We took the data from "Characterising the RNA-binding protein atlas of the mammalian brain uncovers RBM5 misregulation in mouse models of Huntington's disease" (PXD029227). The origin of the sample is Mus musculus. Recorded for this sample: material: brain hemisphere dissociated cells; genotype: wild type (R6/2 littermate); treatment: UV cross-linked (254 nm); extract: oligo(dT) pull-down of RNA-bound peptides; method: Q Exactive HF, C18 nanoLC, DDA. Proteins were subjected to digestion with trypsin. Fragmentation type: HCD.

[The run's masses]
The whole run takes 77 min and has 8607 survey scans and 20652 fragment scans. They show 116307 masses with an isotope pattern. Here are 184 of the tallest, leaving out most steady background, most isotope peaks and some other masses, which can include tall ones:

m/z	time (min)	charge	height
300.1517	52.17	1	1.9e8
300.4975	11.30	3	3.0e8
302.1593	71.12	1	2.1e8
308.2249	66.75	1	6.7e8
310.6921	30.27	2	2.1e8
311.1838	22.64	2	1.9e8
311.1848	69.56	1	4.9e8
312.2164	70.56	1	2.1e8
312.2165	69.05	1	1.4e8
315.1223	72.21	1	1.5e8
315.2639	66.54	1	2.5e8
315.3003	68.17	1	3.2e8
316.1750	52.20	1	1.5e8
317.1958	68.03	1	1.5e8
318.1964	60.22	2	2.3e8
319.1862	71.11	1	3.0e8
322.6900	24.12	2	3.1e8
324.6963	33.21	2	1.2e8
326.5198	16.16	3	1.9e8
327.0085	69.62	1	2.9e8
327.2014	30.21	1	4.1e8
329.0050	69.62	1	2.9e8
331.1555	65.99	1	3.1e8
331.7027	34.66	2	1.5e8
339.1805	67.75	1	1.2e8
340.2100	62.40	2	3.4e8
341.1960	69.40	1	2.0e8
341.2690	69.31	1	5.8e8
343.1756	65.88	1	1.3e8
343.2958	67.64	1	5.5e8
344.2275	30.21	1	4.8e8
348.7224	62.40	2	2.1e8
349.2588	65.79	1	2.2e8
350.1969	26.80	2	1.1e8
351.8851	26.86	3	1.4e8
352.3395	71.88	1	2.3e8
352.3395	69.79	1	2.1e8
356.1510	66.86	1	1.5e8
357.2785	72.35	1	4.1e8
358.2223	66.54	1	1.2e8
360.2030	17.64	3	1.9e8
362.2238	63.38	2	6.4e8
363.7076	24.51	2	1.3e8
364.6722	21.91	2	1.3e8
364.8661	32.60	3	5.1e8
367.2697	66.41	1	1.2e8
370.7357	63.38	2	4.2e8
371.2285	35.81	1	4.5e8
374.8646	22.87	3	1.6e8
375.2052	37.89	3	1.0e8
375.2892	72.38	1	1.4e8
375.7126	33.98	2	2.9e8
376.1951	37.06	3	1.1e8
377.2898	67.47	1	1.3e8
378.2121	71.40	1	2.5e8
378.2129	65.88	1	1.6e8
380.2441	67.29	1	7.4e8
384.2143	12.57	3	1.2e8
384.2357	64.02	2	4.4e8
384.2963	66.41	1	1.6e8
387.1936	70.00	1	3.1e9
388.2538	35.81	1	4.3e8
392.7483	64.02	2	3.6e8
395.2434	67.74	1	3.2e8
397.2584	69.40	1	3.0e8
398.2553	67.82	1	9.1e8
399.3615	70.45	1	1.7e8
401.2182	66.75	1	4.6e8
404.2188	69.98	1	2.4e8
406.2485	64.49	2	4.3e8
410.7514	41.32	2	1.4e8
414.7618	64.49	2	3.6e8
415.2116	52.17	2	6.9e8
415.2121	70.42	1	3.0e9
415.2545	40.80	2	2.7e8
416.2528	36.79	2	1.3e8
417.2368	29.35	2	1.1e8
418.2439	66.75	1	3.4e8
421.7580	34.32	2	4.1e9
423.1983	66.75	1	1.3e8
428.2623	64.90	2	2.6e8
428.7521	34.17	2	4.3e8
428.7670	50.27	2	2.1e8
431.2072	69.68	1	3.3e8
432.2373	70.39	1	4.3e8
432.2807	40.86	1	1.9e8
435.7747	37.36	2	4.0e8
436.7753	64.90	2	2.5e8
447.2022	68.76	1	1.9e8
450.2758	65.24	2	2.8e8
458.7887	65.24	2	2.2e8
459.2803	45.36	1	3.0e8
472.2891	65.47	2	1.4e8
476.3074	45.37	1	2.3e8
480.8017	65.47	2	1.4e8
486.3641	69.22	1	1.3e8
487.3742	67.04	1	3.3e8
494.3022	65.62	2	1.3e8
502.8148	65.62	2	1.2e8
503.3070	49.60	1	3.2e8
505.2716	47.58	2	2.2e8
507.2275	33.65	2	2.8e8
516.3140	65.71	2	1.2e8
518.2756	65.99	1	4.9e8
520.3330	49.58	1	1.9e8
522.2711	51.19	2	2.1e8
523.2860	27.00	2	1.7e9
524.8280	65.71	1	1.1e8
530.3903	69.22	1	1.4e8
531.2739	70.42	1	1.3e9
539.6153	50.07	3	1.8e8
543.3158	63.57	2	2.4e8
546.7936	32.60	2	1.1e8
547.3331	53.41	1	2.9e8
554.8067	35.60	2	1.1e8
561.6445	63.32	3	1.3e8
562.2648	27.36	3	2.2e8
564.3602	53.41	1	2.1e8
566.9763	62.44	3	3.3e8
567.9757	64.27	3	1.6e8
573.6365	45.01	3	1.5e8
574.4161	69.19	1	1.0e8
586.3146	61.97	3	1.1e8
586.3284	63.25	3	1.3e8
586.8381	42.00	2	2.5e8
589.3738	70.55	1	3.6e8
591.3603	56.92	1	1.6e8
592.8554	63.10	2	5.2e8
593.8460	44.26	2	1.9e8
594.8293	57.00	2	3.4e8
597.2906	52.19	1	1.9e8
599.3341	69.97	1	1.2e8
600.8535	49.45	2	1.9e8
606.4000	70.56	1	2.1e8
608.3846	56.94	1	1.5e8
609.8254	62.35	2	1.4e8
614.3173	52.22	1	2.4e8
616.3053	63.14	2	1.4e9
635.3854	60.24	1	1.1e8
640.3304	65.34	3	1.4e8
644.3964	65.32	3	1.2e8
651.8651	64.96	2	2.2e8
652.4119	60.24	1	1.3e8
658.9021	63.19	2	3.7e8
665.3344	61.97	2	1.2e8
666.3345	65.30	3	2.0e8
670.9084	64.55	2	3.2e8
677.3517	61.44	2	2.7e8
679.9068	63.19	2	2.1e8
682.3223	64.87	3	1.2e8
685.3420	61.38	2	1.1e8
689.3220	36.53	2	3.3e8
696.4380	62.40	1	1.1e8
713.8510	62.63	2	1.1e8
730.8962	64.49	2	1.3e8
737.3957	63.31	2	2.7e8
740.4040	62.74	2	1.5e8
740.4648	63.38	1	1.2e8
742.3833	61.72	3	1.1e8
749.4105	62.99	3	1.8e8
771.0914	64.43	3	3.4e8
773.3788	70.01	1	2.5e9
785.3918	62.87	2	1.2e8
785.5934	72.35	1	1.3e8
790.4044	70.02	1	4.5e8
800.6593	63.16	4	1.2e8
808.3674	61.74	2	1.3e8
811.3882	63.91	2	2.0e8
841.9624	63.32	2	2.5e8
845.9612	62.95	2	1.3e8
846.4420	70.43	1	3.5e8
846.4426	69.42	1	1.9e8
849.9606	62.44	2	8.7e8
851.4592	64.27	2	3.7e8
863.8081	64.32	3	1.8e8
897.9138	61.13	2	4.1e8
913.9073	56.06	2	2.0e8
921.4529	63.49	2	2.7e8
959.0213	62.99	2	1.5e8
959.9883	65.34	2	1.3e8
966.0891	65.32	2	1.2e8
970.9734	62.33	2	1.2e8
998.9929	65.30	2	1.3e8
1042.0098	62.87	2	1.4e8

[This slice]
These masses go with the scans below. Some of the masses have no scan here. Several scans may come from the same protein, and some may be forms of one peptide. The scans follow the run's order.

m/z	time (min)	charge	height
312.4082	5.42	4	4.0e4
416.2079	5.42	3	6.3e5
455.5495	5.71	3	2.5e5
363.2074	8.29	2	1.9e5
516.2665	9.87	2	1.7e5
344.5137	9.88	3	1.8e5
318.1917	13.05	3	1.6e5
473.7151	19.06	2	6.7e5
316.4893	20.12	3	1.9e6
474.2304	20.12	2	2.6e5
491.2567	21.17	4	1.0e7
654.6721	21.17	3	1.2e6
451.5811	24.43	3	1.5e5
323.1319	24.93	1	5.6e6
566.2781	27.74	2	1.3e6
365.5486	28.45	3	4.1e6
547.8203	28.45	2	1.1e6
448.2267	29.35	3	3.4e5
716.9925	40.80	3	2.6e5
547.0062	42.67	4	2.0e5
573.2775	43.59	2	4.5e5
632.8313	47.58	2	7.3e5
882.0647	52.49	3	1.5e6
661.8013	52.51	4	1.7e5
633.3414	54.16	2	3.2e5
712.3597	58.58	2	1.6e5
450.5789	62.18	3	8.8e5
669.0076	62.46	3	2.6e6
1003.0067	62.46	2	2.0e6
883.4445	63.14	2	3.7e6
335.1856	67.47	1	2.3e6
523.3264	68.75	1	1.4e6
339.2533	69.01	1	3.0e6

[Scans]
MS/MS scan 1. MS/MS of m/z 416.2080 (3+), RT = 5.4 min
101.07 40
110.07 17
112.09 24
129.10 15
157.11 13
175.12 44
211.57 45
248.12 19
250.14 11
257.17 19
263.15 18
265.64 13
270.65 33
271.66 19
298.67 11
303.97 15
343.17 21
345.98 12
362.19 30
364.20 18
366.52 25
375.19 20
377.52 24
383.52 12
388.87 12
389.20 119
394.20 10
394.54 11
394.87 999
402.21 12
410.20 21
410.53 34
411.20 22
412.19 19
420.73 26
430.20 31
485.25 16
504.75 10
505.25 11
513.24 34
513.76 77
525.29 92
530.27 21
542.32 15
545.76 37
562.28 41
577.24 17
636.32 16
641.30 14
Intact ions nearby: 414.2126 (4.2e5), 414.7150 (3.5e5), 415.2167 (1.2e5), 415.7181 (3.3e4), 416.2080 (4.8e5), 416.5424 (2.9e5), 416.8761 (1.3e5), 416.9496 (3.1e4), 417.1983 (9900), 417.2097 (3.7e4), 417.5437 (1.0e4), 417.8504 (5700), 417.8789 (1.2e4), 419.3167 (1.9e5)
Shortlist: {"RGESM[Oxidation]QPNRR": "99%"}
Assigned peaks:
175.12 y1
542.32 y4
271.66 y4 2+
545.76 y9 2+
343.17 b3
430.20 b4
577.24 b5
157.11 y1-H2O
525.29 y4-NH3
263.15 y4-NH3 2+
513.76 y9-CH4SO 2+
412.19 b4-H2O
513.24 b5-CH4SO
641.30 b6-CH4SO
402.21 a4
394.87 parent-CH4SO 3+
410.20 parent-H2O 3+
410.53 parent-NH3 3+
101.07 Imm-Q
112.09 Imm-R-NH3

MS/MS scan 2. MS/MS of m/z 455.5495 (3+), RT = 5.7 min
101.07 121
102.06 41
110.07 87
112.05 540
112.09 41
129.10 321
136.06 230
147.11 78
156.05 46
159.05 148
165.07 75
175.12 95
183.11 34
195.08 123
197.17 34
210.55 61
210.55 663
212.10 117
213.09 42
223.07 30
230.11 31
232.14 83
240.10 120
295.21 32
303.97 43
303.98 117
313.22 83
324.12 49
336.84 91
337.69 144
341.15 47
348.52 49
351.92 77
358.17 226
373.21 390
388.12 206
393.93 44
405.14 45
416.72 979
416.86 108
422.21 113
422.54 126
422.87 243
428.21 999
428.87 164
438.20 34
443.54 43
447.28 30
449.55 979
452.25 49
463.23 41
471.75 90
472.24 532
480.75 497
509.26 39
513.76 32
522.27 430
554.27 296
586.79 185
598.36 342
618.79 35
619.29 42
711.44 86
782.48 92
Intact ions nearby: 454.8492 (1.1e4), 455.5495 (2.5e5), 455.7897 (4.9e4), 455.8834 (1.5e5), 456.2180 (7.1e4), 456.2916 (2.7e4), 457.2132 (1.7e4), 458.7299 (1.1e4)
Shortlist: {"QEM[Oxidation]QSAGSQR[Methyl]GR": "85%"}
Assigned peaks:
175.12 y1
232.14 y2
337.69 y6 2+
373.21 y7 2+
416.72 y8 2+
480.75 y9 2+
554.27 y10 2+
618.79 y11 2+
405.14 b3
471.75 y9-H2O 2+
472.24 y9-NH3 2+
522.27 y10-CH4SO 2+
586.79 y11-CH4SO 2+
240.10 b2-H2O
341.15 b3-CH4SO
388.12 b3-NH3
101.07 a1
230.11 a2
449.55 parent-H2O 3+
102.06 Imm-E
112.09 Imm-R-NH3
619.29 y11 2+ iso1

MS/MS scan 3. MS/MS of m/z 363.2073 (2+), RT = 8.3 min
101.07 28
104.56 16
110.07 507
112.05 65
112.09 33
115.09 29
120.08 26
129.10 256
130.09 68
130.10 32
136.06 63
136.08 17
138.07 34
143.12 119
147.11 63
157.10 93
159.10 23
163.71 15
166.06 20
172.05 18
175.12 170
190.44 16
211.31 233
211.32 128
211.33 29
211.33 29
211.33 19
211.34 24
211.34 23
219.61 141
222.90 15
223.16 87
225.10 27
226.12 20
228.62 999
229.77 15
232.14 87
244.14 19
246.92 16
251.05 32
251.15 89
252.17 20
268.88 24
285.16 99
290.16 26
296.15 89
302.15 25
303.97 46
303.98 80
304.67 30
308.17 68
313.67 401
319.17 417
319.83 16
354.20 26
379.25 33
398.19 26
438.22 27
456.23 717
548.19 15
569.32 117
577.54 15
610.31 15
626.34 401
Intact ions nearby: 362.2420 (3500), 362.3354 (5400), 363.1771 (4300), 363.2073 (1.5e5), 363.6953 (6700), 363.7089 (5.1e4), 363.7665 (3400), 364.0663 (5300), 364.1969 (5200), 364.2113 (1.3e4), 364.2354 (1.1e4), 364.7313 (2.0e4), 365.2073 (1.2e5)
Shortlist: {"VGIHSGR": "99%"}
Assigned peaks:
175.12 y1
232.14 y2
319.17 y3
456.23 y4
228.62 y4 2+
569.32 y5
285.16 y5 2+
626.34 y6
313.67 y6 2+
157.10 b2
302.15 y3-NH3
438.22 y4-H2O
219.61 y4-H2O 2+
304.67 y6-H2O 2+
252.17 b3-H2O
129.10 a2
354.20 parent-H2O 2+
223.16 internal IH-CO
225.10 internal HS
251.15 internal IH
308.17 internal GIH
110.07 Imm-H
112.09 Imm-R-NH3

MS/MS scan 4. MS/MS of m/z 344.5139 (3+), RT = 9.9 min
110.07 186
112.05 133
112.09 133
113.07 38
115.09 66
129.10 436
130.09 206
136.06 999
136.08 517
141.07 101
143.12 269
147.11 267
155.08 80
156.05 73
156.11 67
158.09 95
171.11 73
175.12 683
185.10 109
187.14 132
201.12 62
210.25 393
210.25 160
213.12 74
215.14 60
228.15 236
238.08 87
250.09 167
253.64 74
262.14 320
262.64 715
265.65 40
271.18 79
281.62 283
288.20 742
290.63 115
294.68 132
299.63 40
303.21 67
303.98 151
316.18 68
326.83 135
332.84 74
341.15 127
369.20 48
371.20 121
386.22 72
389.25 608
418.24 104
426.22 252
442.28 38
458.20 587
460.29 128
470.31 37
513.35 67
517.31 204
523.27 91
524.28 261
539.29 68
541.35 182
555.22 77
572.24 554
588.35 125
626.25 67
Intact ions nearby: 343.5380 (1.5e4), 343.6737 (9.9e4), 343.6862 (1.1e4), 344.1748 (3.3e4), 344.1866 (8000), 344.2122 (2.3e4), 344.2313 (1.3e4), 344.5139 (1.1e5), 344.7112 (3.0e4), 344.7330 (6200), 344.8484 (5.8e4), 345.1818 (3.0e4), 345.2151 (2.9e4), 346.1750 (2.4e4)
Shortlist: {"RADDNATIR": "99%"}
Assigned peaks:
175.12 y1
288.20 y2
389.25 y3
460.29 y4
228.15 b2
458.20 b4
572.24 b5
158.09 y1-NH3
271.18 y2-NH3
442.28 y4-H2O
555.22 b5-NH3
626.25 b6-NH3
112.09 Imm-R-NH3

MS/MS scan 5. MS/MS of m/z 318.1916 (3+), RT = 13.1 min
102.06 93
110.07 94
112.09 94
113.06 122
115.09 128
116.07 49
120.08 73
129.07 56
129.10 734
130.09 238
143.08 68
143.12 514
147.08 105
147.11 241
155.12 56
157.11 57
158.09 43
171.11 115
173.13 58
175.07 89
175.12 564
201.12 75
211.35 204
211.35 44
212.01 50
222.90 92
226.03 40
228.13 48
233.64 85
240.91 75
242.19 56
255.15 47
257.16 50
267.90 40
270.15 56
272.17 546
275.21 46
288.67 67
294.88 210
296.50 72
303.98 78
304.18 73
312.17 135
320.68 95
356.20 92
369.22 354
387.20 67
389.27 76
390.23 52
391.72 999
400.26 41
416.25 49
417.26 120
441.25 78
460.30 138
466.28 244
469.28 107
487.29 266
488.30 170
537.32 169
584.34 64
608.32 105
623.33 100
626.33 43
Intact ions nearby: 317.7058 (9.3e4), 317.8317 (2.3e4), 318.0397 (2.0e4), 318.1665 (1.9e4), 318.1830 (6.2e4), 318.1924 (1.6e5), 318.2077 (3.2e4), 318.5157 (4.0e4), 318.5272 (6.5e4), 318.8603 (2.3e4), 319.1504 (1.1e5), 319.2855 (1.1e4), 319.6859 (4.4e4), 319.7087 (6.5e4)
Shortlist: {"SSLKAPPPR": "99%"}
Assigned peaks:
175.12 y1
272.17 y2
369.22 y3
466.28 y4
233.64 y4 2+
537.32 y5
175.07 b2
416.25 b4
487.29 b5
584.34 b6
157.11 y1-H2O
158.09 y1-NH3
255.15 y2-NH3
270.15 b3-H2O
469.28 b5-H2O
147.08 a2
400.26 internal SLKA
112.09 Imm-R-NH3

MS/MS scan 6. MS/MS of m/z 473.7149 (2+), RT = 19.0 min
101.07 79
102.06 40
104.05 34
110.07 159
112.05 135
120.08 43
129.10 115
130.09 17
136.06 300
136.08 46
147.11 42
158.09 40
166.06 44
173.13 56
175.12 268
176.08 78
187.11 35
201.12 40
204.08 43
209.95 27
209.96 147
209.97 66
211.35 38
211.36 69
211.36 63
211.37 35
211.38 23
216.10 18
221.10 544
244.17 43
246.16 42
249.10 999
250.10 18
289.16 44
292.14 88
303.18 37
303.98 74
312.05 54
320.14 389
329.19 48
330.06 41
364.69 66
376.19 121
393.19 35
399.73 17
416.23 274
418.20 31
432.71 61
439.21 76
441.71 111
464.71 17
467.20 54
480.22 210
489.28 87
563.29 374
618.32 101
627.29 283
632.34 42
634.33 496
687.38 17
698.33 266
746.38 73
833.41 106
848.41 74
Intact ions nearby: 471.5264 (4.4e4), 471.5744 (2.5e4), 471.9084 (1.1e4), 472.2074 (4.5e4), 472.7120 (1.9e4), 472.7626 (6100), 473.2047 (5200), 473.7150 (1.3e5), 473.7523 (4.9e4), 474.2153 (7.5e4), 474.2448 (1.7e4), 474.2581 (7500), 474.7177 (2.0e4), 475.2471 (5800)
Shortlist: {"[Gln->pyro-Glu]-QHAFSM[Oxidation]AR": "99%"}
Assigned peaks:
175.12 y1
246.16 y2
393.19 y3
480.22 y4
627.29 y5
698.33 y6
418.20 y7 2+
249.10 b2
320.14 b3
467.20 b4
158.09 y1-NH3
329.19 y3-CH4SO
416.23 y4-CH4SO
563.29 y5-CH4SO
634.33 y6-CH4SO
221.10 a2
292.14 a3
439.21 a4
441.71 parent-CH4SO 2+
464.71 parent-H2O 2+
101.07 Imm-Q
104.05 Imm-M
110.07 Imm-H
120.08 Imm-F

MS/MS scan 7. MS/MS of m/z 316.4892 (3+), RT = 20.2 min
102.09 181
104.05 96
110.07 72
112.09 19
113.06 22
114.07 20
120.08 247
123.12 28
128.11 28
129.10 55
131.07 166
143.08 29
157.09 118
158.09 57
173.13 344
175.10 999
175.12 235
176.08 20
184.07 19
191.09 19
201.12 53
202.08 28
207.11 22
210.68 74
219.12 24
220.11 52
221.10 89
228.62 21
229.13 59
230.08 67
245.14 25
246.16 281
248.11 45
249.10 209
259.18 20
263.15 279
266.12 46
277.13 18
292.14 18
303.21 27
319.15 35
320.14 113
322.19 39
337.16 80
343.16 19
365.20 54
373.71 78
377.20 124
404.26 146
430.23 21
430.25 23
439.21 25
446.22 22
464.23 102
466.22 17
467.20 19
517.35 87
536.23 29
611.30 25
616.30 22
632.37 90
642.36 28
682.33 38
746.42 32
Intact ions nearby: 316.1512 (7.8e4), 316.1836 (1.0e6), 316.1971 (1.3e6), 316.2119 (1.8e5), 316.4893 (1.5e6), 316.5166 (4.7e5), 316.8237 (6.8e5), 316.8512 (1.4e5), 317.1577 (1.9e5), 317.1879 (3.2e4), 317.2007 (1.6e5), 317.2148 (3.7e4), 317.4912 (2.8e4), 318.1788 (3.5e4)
Shortlist: {"QHAFSMAR": "99%"}
Assigned peaks:
175.12 y1
246.16 y2
377.20 y3
464.23 y4
611.30 y5
682.33 y6
266.12 b2
337.16 b3
158.09 y1-NH3
229.13 y2-NH3
446.22 y4-H2O
248.11 b2-H2O
249.10 b2-NH3
319.15 b3-H2O
320.14 b3-NH3
466.22 b4-H2O
467.20 b4-NH3
277.13 b5-H2O 2+
104.05 Imm-M
110.07 Imm-H
112.09 Imm-R-NH3
120.08 Imm-F
Likely interfering peptide: SLNDITKR, charge 3, m/z 316.18; its peaks: b2 201.12, y2 303.21, y3 404.26, y4 517.35, y5 632.37, y6 746.42

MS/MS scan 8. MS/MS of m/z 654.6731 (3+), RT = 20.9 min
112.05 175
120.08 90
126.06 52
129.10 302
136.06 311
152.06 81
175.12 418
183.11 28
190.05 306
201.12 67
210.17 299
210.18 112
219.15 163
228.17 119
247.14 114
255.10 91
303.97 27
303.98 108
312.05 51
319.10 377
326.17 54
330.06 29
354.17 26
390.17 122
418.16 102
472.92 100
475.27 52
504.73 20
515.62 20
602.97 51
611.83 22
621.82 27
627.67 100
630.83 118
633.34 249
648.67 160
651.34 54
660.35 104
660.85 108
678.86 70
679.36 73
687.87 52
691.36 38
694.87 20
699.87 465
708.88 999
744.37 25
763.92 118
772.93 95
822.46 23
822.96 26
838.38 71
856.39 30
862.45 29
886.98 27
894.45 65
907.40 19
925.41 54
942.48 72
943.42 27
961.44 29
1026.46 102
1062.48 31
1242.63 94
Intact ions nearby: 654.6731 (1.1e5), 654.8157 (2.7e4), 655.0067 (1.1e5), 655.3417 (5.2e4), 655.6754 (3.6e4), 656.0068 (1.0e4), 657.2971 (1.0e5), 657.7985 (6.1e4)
Shortlist: {"[Acetyl]-M[Oxidation]EVKPPPGRPQPDSGRR": "99%"}
Assigned peaks:
175.12 y1
475.27 y4
611.83 y11 2+
660.35 y12 2+
708.88 y13 2+
772.93 y14 2+
515.62 y14 3+
822.46 y15 2+
886.98 y16 2+
190.05 b1
319.10 b2
418.16 b3
894.45 b8
744.37 b13 2+
651.34 y12-H2O 2+
699.87 y13-H2O 2+
763.92 y14-H2O 2+
255.10 b2-CH4SO
354.17 b3-CH4SO
390.17 a3
633.34 parent-CH4SO 3+
648.67 parent-H2O 3+
228.17 internal VK
660.85 y12 2+ iso1
822.96 y15 2+ iso1

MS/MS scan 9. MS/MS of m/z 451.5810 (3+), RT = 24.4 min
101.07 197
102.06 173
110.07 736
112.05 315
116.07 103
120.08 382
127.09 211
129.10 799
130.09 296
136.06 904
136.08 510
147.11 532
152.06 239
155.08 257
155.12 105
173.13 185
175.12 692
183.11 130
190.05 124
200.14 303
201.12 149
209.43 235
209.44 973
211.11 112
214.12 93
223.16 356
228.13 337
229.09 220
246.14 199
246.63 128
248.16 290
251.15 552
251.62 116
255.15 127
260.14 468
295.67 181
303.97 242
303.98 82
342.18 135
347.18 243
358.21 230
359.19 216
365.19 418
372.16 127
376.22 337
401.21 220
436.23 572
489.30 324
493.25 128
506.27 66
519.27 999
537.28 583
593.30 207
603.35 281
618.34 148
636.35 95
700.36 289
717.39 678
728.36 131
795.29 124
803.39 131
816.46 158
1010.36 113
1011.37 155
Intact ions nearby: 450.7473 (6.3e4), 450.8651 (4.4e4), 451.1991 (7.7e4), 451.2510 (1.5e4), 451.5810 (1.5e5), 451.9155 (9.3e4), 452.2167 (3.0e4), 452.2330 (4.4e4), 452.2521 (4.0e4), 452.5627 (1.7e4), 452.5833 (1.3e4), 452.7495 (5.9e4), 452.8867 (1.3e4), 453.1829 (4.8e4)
Shortlist: {"HLNATVNNLQTK": "99%"}
Assigned peaks:
147.11 y1
248.16 y2
376.22 y3
489.30 y4
603.35 y5
717.39 y6
816.46 y7
251.15 b2
365.19 b3
436.23 b4
537.28 b5
636.35 b6
129.10 y1-H2O
130.09 y1-NH3
116.07 y2-NH3 2+
358.21 y3-H2O
700.36 y6-NH3
347.18 b3-H2O
519.27 b5-H2O
260.14 b5-H2O 2+
618.34 b6-H2O
223.16 a2
173.13 internal TV-CO
183.11 internal TV-H2O
200.14 internal LN-CO
201.12 internal TV
214.12 internal VN
228.13 internal LN
229.09 internal NN
342.18 internal NNL
101.07 Imm-Q
110.07 Imm-H

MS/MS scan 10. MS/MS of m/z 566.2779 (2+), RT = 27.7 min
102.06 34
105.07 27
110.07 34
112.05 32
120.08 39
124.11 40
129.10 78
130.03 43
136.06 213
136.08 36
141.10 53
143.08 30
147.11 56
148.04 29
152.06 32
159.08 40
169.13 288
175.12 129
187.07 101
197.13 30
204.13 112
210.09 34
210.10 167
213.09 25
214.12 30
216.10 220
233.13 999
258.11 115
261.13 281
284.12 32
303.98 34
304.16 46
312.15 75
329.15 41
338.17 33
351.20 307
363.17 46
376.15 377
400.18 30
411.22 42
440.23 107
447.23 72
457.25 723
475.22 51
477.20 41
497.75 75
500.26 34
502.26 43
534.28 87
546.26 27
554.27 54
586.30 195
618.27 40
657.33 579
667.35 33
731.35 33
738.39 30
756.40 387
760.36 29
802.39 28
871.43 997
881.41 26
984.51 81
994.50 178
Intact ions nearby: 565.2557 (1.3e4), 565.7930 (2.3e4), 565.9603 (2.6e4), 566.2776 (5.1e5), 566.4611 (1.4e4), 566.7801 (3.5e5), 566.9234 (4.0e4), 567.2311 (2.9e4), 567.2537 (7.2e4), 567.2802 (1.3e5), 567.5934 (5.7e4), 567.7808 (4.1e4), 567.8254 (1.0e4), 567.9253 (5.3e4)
Shortlist: {"M[Oxidation]IDVAEPGQR": "99%"}
Assigned peaks:
175.12 y1
457.25 y4
586.30 y5
657.33 y6
756.40 y7
871.43 y8
984.51 y9
261.13 b2
376.15 b3
475.22 b4
546.26 b5
440.23 y4-NH3
738.39 y7-H2O
197.13 b2-CH4SO
312.15 b3-CH4SO
411.22 b4-CH4SO
233.13 a2
447.23 a4
534.28 parent-CH4SO 2+
284.12 internal EPG
102.06 Imm-E

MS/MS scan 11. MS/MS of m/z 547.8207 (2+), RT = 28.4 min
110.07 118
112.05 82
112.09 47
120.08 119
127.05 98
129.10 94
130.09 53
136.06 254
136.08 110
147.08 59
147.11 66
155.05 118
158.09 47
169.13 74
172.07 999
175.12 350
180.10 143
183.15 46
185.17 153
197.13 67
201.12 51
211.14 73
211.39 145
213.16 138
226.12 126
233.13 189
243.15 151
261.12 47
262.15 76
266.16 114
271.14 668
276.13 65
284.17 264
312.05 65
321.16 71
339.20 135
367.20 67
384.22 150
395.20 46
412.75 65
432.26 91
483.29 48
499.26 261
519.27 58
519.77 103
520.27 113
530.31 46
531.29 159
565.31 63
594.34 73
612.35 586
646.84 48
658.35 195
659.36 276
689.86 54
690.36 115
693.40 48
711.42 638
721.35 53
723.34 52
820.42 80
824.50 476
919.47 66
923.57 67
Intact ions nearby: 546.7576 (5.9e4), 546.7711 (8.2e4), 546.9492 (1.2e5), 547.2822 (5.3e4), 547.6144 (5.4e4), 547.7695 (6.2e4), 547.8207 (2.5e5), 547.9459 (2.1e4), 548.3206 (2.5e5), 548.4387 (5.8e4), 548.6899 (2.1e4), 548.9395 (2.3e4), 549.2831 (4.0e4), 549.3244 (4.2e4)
Shortlist: {"GNVLVLSQHK": "99%"}
Assigned peaks:
147.11 y1
284.17 y2
499.26 y4
612.35 y5
711.42 y6
824.50 y7
412.75 y7 2+
923.57 y8
172.07 b2
271.14 b3
384.22 b4
483.29 b5
129.10 y1-H2O
130.09 y1-NH3
266.16 y2-H2O
395.20 y3-NH3
594.34 y5-H2O
693.40 y6-H2O
155.05 b2-NH3
367.20 b4-NH3
243.15 a3
185.17 internal VL-CO
201.12 internal LS
213.16 internal VL
110.07 Imm-H

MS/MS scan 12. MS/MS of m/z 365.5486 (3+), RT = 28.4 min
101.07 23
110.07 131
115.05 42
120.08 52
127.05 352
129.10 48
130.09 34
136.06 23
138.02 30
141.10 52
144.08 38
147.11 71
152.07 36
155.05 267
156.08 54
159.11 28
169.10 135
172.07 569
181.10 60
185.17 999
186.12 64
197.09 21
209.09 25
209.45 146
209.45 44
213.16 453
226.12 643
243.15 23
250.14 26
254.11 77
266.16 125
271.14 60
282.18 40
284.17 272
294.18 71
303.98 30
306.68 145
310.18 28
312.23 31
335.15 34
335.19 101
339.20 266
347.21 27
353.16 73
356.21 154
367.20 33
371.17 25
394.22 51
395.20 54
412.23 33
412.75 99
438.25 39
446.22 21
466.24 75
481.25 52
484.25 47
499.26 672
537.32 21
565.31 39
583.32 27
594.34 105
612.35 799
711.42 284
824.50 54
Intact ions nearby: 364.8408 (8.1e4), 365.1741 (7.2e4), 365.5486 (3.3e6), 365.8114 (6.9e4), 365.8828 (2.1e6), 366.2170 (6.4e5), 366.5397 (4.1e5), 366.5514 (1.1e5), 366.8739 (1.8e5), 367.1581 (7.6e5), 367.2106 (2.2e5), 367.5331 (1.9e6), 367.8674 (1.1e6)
Same neutral mass as scan 11, in a different charge state and at about the same time. The peaks in common include scan 11's b3, y1, y2, y4, y5, y6, y7 and y7 2+.
Shortlist: {"GNVLVLSQHK": "99%"}
Assigned peaks:
147.11 y1
284.17 y2
412.23 y3
499.26 y4
250.14 y4 2+
612.35 y5
306.68 y5 2+
711.42 y6
356.21 y6 2+
824.50 y7
412.75 y7 2+
172.07 b2
271.14 b3
129.10 y1-H2O
130.09 y1-NH3
266.16 y2-H2O
394.22 y3-H2O
395.20 y3-NH3
481.25 y4-H2O
594.34 y5-H2O
347.21 y6-H2O 2+
155.05 b2-NH3
254.11 b3-NH3
367.20 b4-NH3
144.08 a2
243.15 a3
185.17 internal VL-CO
213.16 internal VL
312.23 internal VLV
335.15 internal SQH-H2O
353.16 internal SQH
466.24 internal LSQH
101.07 Imm-Q
110.07 Imm-H

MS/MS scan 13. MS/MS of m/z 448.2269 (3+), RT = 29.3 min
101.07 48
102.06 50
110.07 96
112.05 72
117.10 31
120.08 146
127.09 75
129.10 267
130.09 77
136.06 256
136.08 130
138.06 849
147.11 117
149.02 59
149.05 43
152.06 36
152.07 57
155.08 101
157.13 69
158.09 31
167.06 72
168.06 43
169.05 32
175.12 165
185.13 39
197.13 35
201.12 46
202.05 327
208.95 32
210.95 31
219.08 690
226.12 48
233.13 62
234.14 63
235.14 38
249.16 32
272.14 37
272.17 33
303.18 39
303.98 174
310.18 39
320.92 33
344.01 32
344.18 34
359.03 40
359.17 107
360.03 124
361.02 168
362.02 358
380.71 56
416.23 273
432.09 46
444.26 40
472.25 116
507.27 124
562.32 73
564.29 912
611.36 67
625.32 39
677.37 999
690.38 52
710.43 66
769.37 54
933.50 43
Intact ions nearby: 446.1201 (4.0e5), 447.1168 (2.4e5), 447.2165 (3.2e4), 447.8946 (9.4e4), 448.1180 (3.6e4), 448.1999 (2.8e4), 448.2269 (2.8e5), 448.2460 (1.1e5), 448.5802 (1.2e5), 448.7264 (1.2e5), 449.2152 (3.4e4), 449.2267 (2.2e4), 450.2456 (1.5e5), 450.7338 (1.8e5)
Shortlist: {"RDSLTGSSDLYK isolated at M+1": "90%"}
Assigned peaks:
147.11 y1
310.18 y2
625.32 y5
769.37 y7
272.14 b2
359.17 b3
472.25 b4
129.10 y1-H2O
130.09 y1-NH3
444.26 a4
136.08 Imm-Y

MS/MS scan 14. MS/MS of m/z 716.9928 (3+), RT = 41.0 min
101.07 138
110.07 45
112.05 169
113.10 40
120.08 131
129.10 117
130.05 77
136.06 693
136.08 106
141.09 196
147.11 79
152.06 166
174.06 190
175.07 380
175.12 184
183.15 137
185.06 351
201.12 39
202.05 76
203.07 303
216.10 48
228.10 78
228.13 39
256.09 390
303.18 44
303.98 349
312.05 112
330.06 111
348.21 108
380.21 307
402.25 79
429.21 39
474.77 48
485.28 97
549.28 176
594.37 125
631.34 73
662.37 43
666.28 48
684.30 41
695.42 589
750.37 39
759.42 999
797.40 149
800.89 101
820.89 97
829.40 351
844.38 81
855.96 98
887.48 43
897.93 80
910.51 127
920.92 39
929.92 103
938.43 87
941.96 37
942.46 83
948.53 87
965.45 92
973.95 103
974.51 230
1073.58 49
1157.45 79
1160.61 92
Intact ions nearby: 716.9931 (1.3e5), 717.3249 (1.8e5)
Shortlist: {"DSAW[Dioxidation]GTSDHSVSQPIM[Oxidation]VQR": "90%"}
Assigned peaks:
175.12 y1
303.18 y2
402.25 y3
549.28 y4
662.37 y5
759.42 y6
380.21 y6 2+
887.48 y7
974.51 y8
1073.58 y9
1160.61 y10
750.37 y13 2+
800.89 y14 2+
829.40 y15 2+
938.43 y16 2+
973.95 y17 2+
203.07 b2
485.28 y4-CH4SO
695.42 y6-CH4SO
348.21 y6-CH4SO 2+
910.51 y8-CH4SO
797.40 y15-CH4SO 2+
820.89 y15-NH3 2+
929.92 y16-NH3 2+
941.96 y17-CH4SO 2+
965.45 y17-NH3 2+
185.06 b2-H2O
256.09 b3-H2O
1157.45 b11-H2O
175.07 a2
216.10 internal SQ
228.13 internal VQ
101.07 Imm-Q
110.07 Imm-H
942.46 y17-CH4SO 2+ iso1

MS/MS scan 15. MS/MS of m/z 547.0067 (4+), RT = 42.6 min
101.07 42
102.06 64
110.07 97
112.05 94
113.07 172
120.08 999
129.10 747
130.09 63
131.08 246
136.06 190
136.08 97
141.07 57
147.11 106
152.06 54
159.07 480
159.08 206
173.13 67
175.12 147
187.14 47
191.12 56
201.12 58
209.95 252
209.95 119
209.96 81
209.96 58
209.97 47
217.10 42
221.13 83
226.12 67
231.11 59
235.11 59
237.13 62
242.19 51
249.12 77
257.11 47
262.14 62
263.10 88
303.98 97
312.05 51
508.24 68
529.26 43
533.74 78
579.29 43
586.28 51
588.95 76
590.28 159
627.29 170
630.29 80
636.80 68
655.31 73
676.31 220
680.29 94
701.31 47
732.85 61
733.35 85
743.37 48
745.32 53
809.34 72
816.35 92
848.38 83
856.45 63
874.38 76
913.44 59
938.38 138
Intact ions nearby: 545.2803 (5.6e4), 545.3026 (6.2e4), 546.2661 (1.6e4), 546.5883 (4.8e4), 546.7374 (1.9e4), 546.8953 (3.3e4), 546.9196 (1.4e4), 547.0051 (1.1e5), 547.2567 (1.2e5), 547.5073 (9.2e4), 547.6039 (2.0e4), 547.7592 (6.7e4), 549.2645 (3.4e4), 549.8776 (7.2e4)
Shortlist: {"GTFDGDKLGDLKEEGDVM[Oxidation]DK": "99%"}
Assigned peaks:
147.11 y1
262.14 y2
508.24 y4
680.29 y6
809.34 y7
938.38 y8
533.74 y9 2+
590.28 y10 2+
676.31 y12 2+
732.85 y13 2+
588.95 y16 3+
627.29 y17 3+
159.08 b2
129.10 y1-H2O
130.09 y1-NH3
874.38 y8-CH4SO
141.07 b2-H2O
131.08 a2
102.06 Imm-E
120.08 Imm-F
733.35 y13 2+ iso1

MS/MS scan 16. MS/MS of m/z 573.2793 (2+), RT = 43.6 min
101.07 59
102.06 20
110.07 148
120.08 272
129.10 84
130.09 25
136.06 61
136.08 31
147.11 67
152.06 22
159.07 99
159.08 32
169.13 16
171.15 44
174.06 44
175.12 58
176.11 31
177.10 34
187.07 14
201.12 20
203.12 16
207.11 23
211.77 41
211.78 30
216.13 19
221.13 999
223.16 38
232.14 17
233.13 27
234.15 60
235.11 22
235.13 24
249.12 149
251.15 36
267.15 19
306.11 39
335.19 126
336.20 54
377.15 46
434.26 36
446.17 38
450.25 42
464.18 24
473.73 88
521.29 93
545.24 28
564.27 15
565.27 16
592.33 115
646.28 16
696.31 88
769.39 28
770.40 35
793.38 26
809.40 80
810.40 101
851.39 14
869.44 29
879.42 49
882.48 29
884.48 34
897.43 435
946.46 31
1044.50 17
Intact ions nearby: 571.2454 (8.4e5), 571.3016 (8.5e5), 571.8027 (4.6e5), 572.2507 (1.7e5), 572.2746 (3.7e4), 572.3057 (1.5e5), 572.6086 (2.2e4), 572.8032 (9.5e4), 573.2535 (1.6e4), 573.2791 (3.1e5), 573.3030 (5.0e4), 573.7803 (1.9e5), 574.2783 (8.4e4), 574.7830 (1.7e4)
Shortlist: {"TFSW[Dioxidation]ASVTSK": "90%"}
Assigned peaks:
147.11 y1
234.15 y2
335.19 y3
434.26 y4
521.29 y5
592.33 y6
810.40 y7
897.43 y8
1044.50 y9
249.12 b2
129.10 y1-H2O
130.09 y1-NH3
216.13 y2-H2O
793.38 y7-NH3
879.42 y8-H2O
221.13 a2
564.27 parent-H2O 2+
159.08 internal AS
201.12 internal VT
207.11 internal FS-CO
235.11 internal FS
306.11 internal SW[Dioxidation]
377.15 internal SW[Dioxidation]A
464.18 internal SW[Dioxidation]AS
120.08 Imm-F

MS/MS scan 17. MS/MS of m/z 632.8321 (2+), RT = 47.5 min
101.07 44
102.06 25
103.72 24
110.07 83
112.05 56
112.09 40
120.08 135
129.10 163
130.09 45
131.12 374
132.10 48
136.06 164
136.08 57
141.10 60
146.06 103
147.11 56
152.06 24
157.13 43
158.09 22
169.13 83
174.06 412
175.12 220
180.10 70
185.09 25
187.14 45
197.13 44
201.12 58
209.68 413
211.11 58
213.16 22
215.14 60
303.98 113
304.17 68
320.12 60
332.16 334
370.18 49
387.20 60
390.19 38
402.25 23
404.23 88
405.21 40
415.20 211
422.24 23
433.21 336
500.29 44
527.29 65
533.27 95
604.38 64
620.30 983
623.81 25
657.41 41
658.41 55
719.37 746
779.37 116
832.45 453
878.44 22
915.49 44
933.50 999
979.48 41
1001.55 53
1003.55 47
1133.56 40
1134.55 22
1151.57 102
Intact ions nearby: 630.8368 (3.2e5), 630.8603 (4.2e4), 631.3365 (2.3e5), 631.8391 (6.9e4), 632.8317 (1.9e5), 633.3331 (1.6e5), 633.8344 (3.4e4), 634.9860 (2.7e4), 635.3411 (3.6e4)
Shortlist: {"LW[Dioxidation]TLVSEQTR": "90%"}
Assigned peaks:
175.12 y1
404.23 y3
533.27 y4
620.30 y5
719.37 y6
832.45 y7
933.50 y8
1151.57 y9
332.16 b2
433.21 b3
158.09 y1-NH3
387.20 y3-NH3
915.49 y8-H2O
1133.56 y9-H2O
1134.55 y9-NH3
415.20 b3-H2O
304.17 a2
405.21 a3
187.14 internal TL-CO
197.13 internal TL-H2O
213.16 internal LV
215.14 internal TL
320.12 internal W[Dioxidation]T
101.07 Imm-Q
102.06 Imm-E
112.09 Imm-R-NH3

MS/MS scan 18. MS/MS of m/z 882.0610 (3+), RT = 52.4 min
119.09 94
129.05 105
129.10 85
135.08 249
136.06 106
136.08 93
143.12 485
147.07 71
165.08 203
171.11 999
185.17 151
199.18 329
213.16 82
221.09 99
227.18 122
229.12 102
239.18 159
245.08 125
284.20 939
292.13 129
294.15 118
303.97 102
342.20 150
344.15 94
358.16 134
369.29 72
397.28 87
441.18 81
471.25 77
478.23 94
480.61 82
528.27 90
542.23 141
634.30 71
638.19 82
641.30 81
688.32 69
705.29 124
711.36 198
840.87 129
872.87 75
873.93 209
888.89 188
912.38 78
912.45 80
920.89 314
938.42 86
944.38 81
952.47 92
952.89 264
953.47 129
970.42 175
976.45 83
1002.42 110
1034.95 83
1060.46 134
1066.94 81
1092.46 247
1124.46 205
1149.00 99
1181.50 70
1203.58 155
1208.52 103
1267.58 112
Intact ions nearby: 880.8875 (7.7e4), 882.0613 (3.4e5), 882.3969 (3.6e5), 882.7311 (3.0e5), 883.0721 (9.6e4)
Shortlist: {"AVLIDEVC[Carbamidomethyl]TM[Oxidation]NDGPHSALYTMM[Dioxidation]K": "55%", "AVLIDEVC[Carbamidomethyl]TM[Oxidation]NDGPHSALYTM[Dioxidation]MK": "35%"}
These differ only in where the modification sits.
Assigned peaks (first sequence):
441.18 y3
542.23 y4
705.29 y5
976.45 y8
1267.58 y11
634.30 y11 2+
872.87 y15 2+
952.89 y16 2+
1002.42 y17 2+
1066.94 y18 2+
1124.46 y19 2+
171.11 b2
284.20 b3
397.28 b4
129.10 y1-H2O
344.15 y5-H2O 2+
840.87 y15-CH4SO 2+
920.89 y16-CH4SO 2+
944.38 y16-NH3 2+
970.42 y17-CH4SO 2+
1034.95 y18-CH4SO 2+
1092.46 y19-CH4SO 2+
143.12 a2
369.29 a4
185.17 internal VL-CO
199.18 internal LI-CO
213.16 internal VL
227.18 internal LI
229.12 internal ID
245.08 internal DE
342.20 internal LID
358.16 internal IDE
471.25 internal LIDE
136.08 Imm-Y

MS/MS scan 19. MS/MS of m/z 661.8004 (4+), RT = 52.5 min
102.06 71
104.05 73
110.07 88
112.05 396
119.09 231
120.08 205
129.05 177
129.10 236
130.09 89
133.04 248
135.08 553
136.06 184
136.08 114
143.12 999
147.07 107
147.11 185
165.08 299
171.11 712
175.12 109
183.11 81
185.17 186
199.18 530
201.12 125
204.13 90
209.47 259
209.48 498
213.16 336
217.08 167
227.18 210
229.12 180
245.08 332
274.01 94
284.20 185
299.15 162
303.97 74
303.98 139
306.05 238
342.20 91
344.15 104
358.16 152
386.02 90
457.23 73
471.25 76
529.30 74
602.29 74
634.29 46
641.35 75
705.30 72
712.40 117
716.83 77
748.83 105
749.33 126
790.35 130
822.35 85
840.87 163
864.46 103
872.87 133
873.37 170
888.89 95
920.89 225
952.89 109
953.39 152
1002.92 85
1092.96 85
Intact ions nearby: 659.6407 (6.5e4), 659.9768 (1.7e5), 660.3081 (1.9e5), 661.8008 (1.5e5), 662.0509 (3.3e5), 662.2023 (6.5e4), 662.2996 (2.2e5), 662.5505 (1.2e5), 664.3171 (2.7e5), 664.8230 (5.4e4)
Shortlist: {"AVLIDEVC[Carbamidomethyl]TM[Oxidation]NDGPHSALYTM[Dioxidation]MK": "20%", "AVLIDEVC[Carbamidomethyl]TM[Oxidation]NDGPHSALYTMM[Dioxidation]K": "15%"}
These differ only in where the modification sits.
Assigned peaks (first sequence):
147.11 y1
705.30 y5
634.29 y11 2+
748.83 y13 2+
822.35 y14 2+
872.87 y15 2+
952.89 y16 2+
171.11 b2
284.20 b3
641.35 b6
129.10 y1-H2O
130.09 y1-NH3
344.15 y5-H2O 2+
790.35 y14-CH4SO 2+
840.87 y15-CH4SO 2+
920.89 y16-CH4SO 2+
143.12 a2
342.20 internal LID
358.16 internal IDE
457.23 internal IDEV
471.25 internal LIDE
102.06 Imm-E
104.05 Imm-M
110.07 Imm-H
133.04 Imm-C(cam)
136.08 Imm-Y
749.33 y13 2+ iso1
873.37 y15 2+ iso1
953.39 y16 2+ iso1

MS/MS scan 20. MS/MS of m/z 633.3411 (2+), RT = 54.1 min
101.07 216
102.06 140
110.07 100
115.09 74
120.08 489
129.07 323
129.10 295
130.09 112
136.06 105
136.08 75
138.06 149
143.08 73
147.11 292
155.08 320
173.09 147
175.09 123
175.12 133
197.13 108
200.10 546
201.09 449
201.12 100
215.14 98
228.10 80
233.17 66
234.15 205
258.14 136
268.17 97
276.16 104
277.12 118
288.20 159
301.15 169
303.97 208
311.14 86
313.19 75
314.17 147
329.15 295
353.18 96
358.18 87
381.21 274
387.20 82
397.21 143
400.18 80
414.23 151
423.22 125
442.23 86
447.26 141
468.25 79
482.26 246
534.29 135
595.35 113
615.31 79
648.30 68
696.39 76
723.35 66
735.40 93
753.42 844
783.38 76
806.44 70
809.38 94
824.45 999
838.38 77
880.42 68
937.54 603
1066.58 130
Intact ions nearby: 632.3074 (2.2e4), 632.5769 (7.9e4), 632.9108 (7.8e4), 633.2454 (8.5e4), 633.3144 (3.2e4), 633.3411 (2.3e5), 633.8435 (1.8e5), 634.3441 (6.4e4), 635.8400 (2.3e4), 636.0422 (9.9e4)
Shortlist: {"GAAELAGTLTFSK": "99%"}
Assigned peaks:
147.11 y1
234.15 y2
381.21 y3
482.26 y4
595.35 y5
696.39 y6
753.42 y7
824.45 y8
937.54 y9
1066.58 y10
129.07 b2
200.10 b3
329.15 b4
442.23 b5
129.10 y1-H2O
130.09 y1-NH3
735.40 y7-H2O
806.44 y8-H2O
311.14 b4-H2O
101.07 a2
301.15 a4
414.23 a5
115.09 internal AA-CO
143.08 internal AA
173.09 internal AE-CO
197.13 internal TL-H2O
201.09 internal AE
215.14 internal TL
314.17 internal AEL
102.06 Imm-E
120.08 Imm-F

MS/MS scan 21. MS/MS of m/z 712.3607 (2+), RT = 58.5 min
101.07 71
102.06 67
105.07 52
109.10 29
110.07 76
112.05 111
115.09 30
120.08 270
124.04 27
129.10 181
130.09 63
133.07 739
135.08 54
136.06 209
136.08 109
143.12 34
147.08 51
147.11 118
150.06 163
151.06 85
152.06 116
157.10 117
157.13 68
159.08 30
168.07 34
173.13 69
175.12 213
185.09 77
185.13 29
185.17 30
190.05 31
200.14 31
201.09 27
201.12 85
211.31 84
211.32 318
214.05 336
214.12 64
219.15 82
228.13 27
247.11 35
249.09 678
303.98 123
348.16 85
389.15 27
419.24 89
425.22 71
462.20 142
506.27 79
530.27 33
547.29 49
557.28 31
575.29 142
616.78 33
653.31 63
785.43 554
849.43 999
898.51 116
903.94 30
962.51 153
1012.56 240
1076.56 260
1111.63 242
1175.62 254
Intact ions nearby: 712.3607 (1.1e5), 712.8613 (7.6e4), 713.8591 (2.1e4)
Shortlist: {"TM[Oxidation]VNLPVM[Oxidation]SPFR": "99%"}
Assigned peaks:
175.12 y1
419.24 y3
506.27 y4
653.31 y5
849.43 y7
425.22 y7 2+
962.51 y8
1076.56 y9
1175.62 y10
249.09 b2
348.16 b3
462.20 b4
575.29 b5
785.43 y7-CH4SO
898.51 y8-CH4SO
1012.56 y9-CH4SO
530.27 y9-NH3 2+
1111.63 y10-CH4SO
185.09 b2-CH4SO
557.28 b5-H2O
547.29 a5
120.08 Imm-F

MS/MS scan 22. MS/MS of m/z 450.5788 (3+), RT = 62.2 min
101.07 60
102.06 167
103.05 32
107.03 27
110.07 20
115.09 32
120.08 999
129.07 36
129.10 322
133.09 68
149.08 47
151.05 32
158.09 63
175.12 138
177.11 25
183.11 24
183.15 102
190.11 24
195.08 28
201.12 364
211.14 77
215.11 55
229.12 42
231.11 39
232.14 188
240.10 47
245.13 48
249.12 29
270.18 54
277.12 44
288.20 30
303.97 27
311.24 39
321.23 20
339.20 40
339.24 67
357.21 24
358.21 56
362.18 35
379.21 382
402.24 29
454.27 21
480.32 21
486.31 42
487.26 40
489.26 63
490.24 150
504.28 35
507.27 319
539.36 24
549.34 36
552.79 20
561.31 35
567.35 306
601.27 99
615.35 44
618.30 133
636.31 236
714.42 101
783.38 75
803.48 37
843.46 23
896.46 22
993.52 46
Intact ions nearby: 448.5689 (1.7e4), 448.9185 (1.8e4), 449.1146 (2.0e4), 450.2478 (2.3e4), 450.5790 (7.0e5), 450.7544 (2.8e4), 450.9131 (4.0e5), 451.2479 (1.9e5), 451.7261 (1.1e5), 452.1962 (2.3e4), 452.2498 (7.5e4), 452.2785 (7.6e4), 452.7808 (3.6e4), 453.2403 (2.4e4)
Shortlist: {"DLKPIFEQFGR": "50%", "DLKPLFEQFGR": "50%"}
Mass alone cannot separate the I and L versions.
Assigned peaks (first sequence):
175.12 y1
232.14 y2
379.21 y3
190.11 y3 2+
507.27 y4
636.31 y5
783.38 y6
896.46 y7
993.52 y8
561.31 y9 2+
229.12 b2
357.21 b3
454.27 b4
567.35 b5
714.42 b6
843.46 b7
158.09 y1-NH3
215.11 y2-NH3
362.18 y3-NH3
489.26 y4-H2O
490.24 y4-NH3
618.30 y5-H2O
552.79 y9-NH3 2+
339.20 b3-H2O
549.34 b5-H2O
201.12 a2
539.36 a5
183.15 internal PI-CO
211.14 internal PI
249.12 internal FE-CO
277.12 internal FE
339.24 internal LKP
358.21 internal PIF
486.31 internal KPIF
487.26 internal PIFE
101.07 Imm-Q
102.06 Imm-E
120.08 Imm-F

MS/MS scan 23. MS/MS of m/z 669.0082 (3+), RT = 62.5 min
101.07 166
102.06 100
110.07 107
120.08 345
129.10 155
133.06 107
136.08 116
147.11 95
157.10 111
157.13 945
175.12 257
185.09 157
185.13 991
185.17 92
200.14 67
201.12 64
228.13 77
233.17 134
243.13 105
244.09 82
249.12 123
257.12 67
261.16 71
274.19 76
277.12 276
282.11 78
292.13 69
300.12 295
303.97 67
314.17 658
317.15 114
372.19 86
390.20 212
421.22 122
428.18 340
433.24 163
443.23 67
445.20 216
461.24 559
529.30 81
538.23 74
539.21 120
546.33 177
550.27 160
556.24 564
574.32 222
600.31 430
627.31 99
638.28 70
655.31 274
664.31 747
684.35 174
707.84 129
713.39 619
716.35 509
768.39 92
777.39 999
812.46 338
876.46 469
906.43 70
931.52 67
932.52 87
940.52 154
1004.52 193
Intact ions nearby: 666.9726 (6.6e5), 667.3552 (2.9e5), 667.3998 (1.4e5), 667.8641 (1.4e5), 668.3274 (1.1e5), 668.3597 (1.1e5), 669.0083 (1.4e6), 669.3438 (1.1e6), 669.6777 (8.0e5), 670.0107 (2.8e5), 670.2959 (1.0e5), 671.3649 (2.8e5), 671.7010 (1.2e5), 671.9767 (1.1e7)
Shortlist: {"ALEFIPSDQQVINEM[Oxidation]VR": "99%"}
Assigned peaks:
175.12 y1
274.19 y2
421.22 y3
550.27 y4
664.31 y5
777.39 y6
876.46 y7
1004.52 y8
716.35 y12 2+
185.13 b2
314.17 b3
461.24 b4
574.32 b5
600.31 y5-CH4SO
713.39 y6-CH4SO
812.46 y7-CH4SO
940.52 y8-CH4SO
684.35 y12-CH4SO 2+
707.84 y12-NH3 2+
443.23 b4-H2O
157.13 a2
433.24 a4
546.33 a5
157.10 internal PS-CO
185.09 internal PS
200.14 internal QV-CO
228.13 internal QV
233.17 internal FI-CO
243.13 internal LE
244.09 internal DQ
249.12 internal EF-CO
257.12 internal QQ
261.16 internal FI
277.12 internal EF
282.11 internal PSD-H2O
300.12 internal PSD
372.19 internal LEF-H2O
390.20 internal LEF
428.18 internal PSDQ
556.24 internal PSDQQ
655.31 internal PSDQQV
101.07 Imm-Q
102.06 Imm-E
120.08 Imm-F

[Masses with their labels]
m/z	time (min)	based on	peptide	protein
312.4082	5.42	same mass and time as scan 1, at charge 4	RGESM[Oxidation]QPNRR	Eif3g
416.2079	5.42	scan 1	RGESM[Oxidation]QPNRR	Eif3g
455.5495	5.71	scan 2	QEM[Oxidation]QSAGSQR[Methyl]GR	Hnrnpa3
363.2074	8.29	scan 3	VGIHSGR	Adcy5 (or a close relative)
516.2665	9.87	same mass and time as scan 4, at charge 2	RADDNATIR	Eif3g
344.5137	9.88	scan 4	RADDNATIR	Eif3g
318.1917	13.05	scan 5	SSLKAPPPR	Khdrbs2
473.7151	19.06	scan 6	[Gln->pyro-Glu]-QHAFSM[Oxidation]AR	Syn1
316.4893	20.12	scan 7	QHAFSMAR	Syn1
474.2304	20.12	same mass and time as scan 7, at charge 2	QHAFSMAR	Syn1
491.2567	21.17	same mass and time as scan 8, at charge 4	[Acetyl]-M[Oxidation]EVKPPPGRPQPDSGRR	Hnrnpa3
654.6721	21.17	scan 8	[Acetyl]-M[Oxidation]EVKPPPGRPQPDSGRR	Hnrnpa3
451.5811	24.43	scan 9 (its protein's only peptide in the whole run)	HLNATVNNLQTK	Rufy3 (rests on one peptide)
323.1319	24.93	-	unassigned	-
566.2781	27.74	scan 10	M[Oxidation]IDVAEPGQR	Pum1
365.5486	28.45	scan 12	GNVLVLSQHK	Pum1
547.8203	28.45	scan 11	GNVLVLSQHK	Pum1
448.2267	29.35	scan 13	RDSLTGSSDLYK isolated at M+1	Pum1
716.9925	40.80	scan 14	DSAW[Dioxidation]GTSDHSVSQPIM[Oxidation]VQR	Pum1
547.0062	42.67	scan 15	GTFDGDKLGDLKEEGDVM[Oxidation]DK	Pum1
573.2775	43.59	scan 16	TFSW[Dioxidation]ASVTSK	G3bp1
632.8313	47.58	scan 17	LW[Dioxidation]TLVSEQTR	Rpl27a
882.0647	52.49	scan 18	AVLIDEVC[Carbamidomethyl]TM[Oxidation]NDGPHSALYTMM[Dioxidation]K (site uncertain)	Pum1
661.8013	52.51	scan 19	AVLIDEVC[Carbamidomethyl]TM[Oxidation]NDGPHSALYTM[Dioxidation]MK (only a guess)	Pum1, if the peptide is right
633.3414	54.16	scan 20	GAAELAGTLTFSK	Znf385a
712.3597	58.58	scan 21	TM[Oxidation]VNLPVM[Oxidation]SPFR	Itpka
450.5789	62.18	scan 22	DLKPIFEQFGR (I or L uncertain)	Celf3
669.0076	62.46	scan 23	ALEFIPSDQQVINEM[Oxidation]VR	Pum1
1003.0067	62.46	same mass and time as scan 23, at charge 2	ALEFIPSDQQVINEM[Oxidation]VR	Pum1
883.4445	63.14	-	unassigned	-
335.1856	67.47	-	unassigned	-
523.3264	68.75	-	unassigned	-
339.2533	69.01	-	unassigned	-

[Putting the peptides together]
- Scans 1 and 4: 2 peptides of Eukaryotic translation initiation factor 3 subunit G (Eif3g, Q9Z1D1). These scans cover residues 225-242 of its 320 residues.
- Scans 2 and 8: 2 peptides of Heterogeneous nuclear ribonucleoprotein A3 (Hnrnpa3, Q8BG05). These scans cover residues 1-17 and 205-216 of its 379 residues.
- Scans 10, 11, 12, 13, 14, 15, 18 and 23: 7 peptides of Pumilio homolog 1 (Pum1, Q80U78). These scans cover residues 174-192, 259-278, 708-719, 942-958, 1070-1079, 1098-1120 and 1131-1140 of its 1189 residues. Scan 19 may belong here too.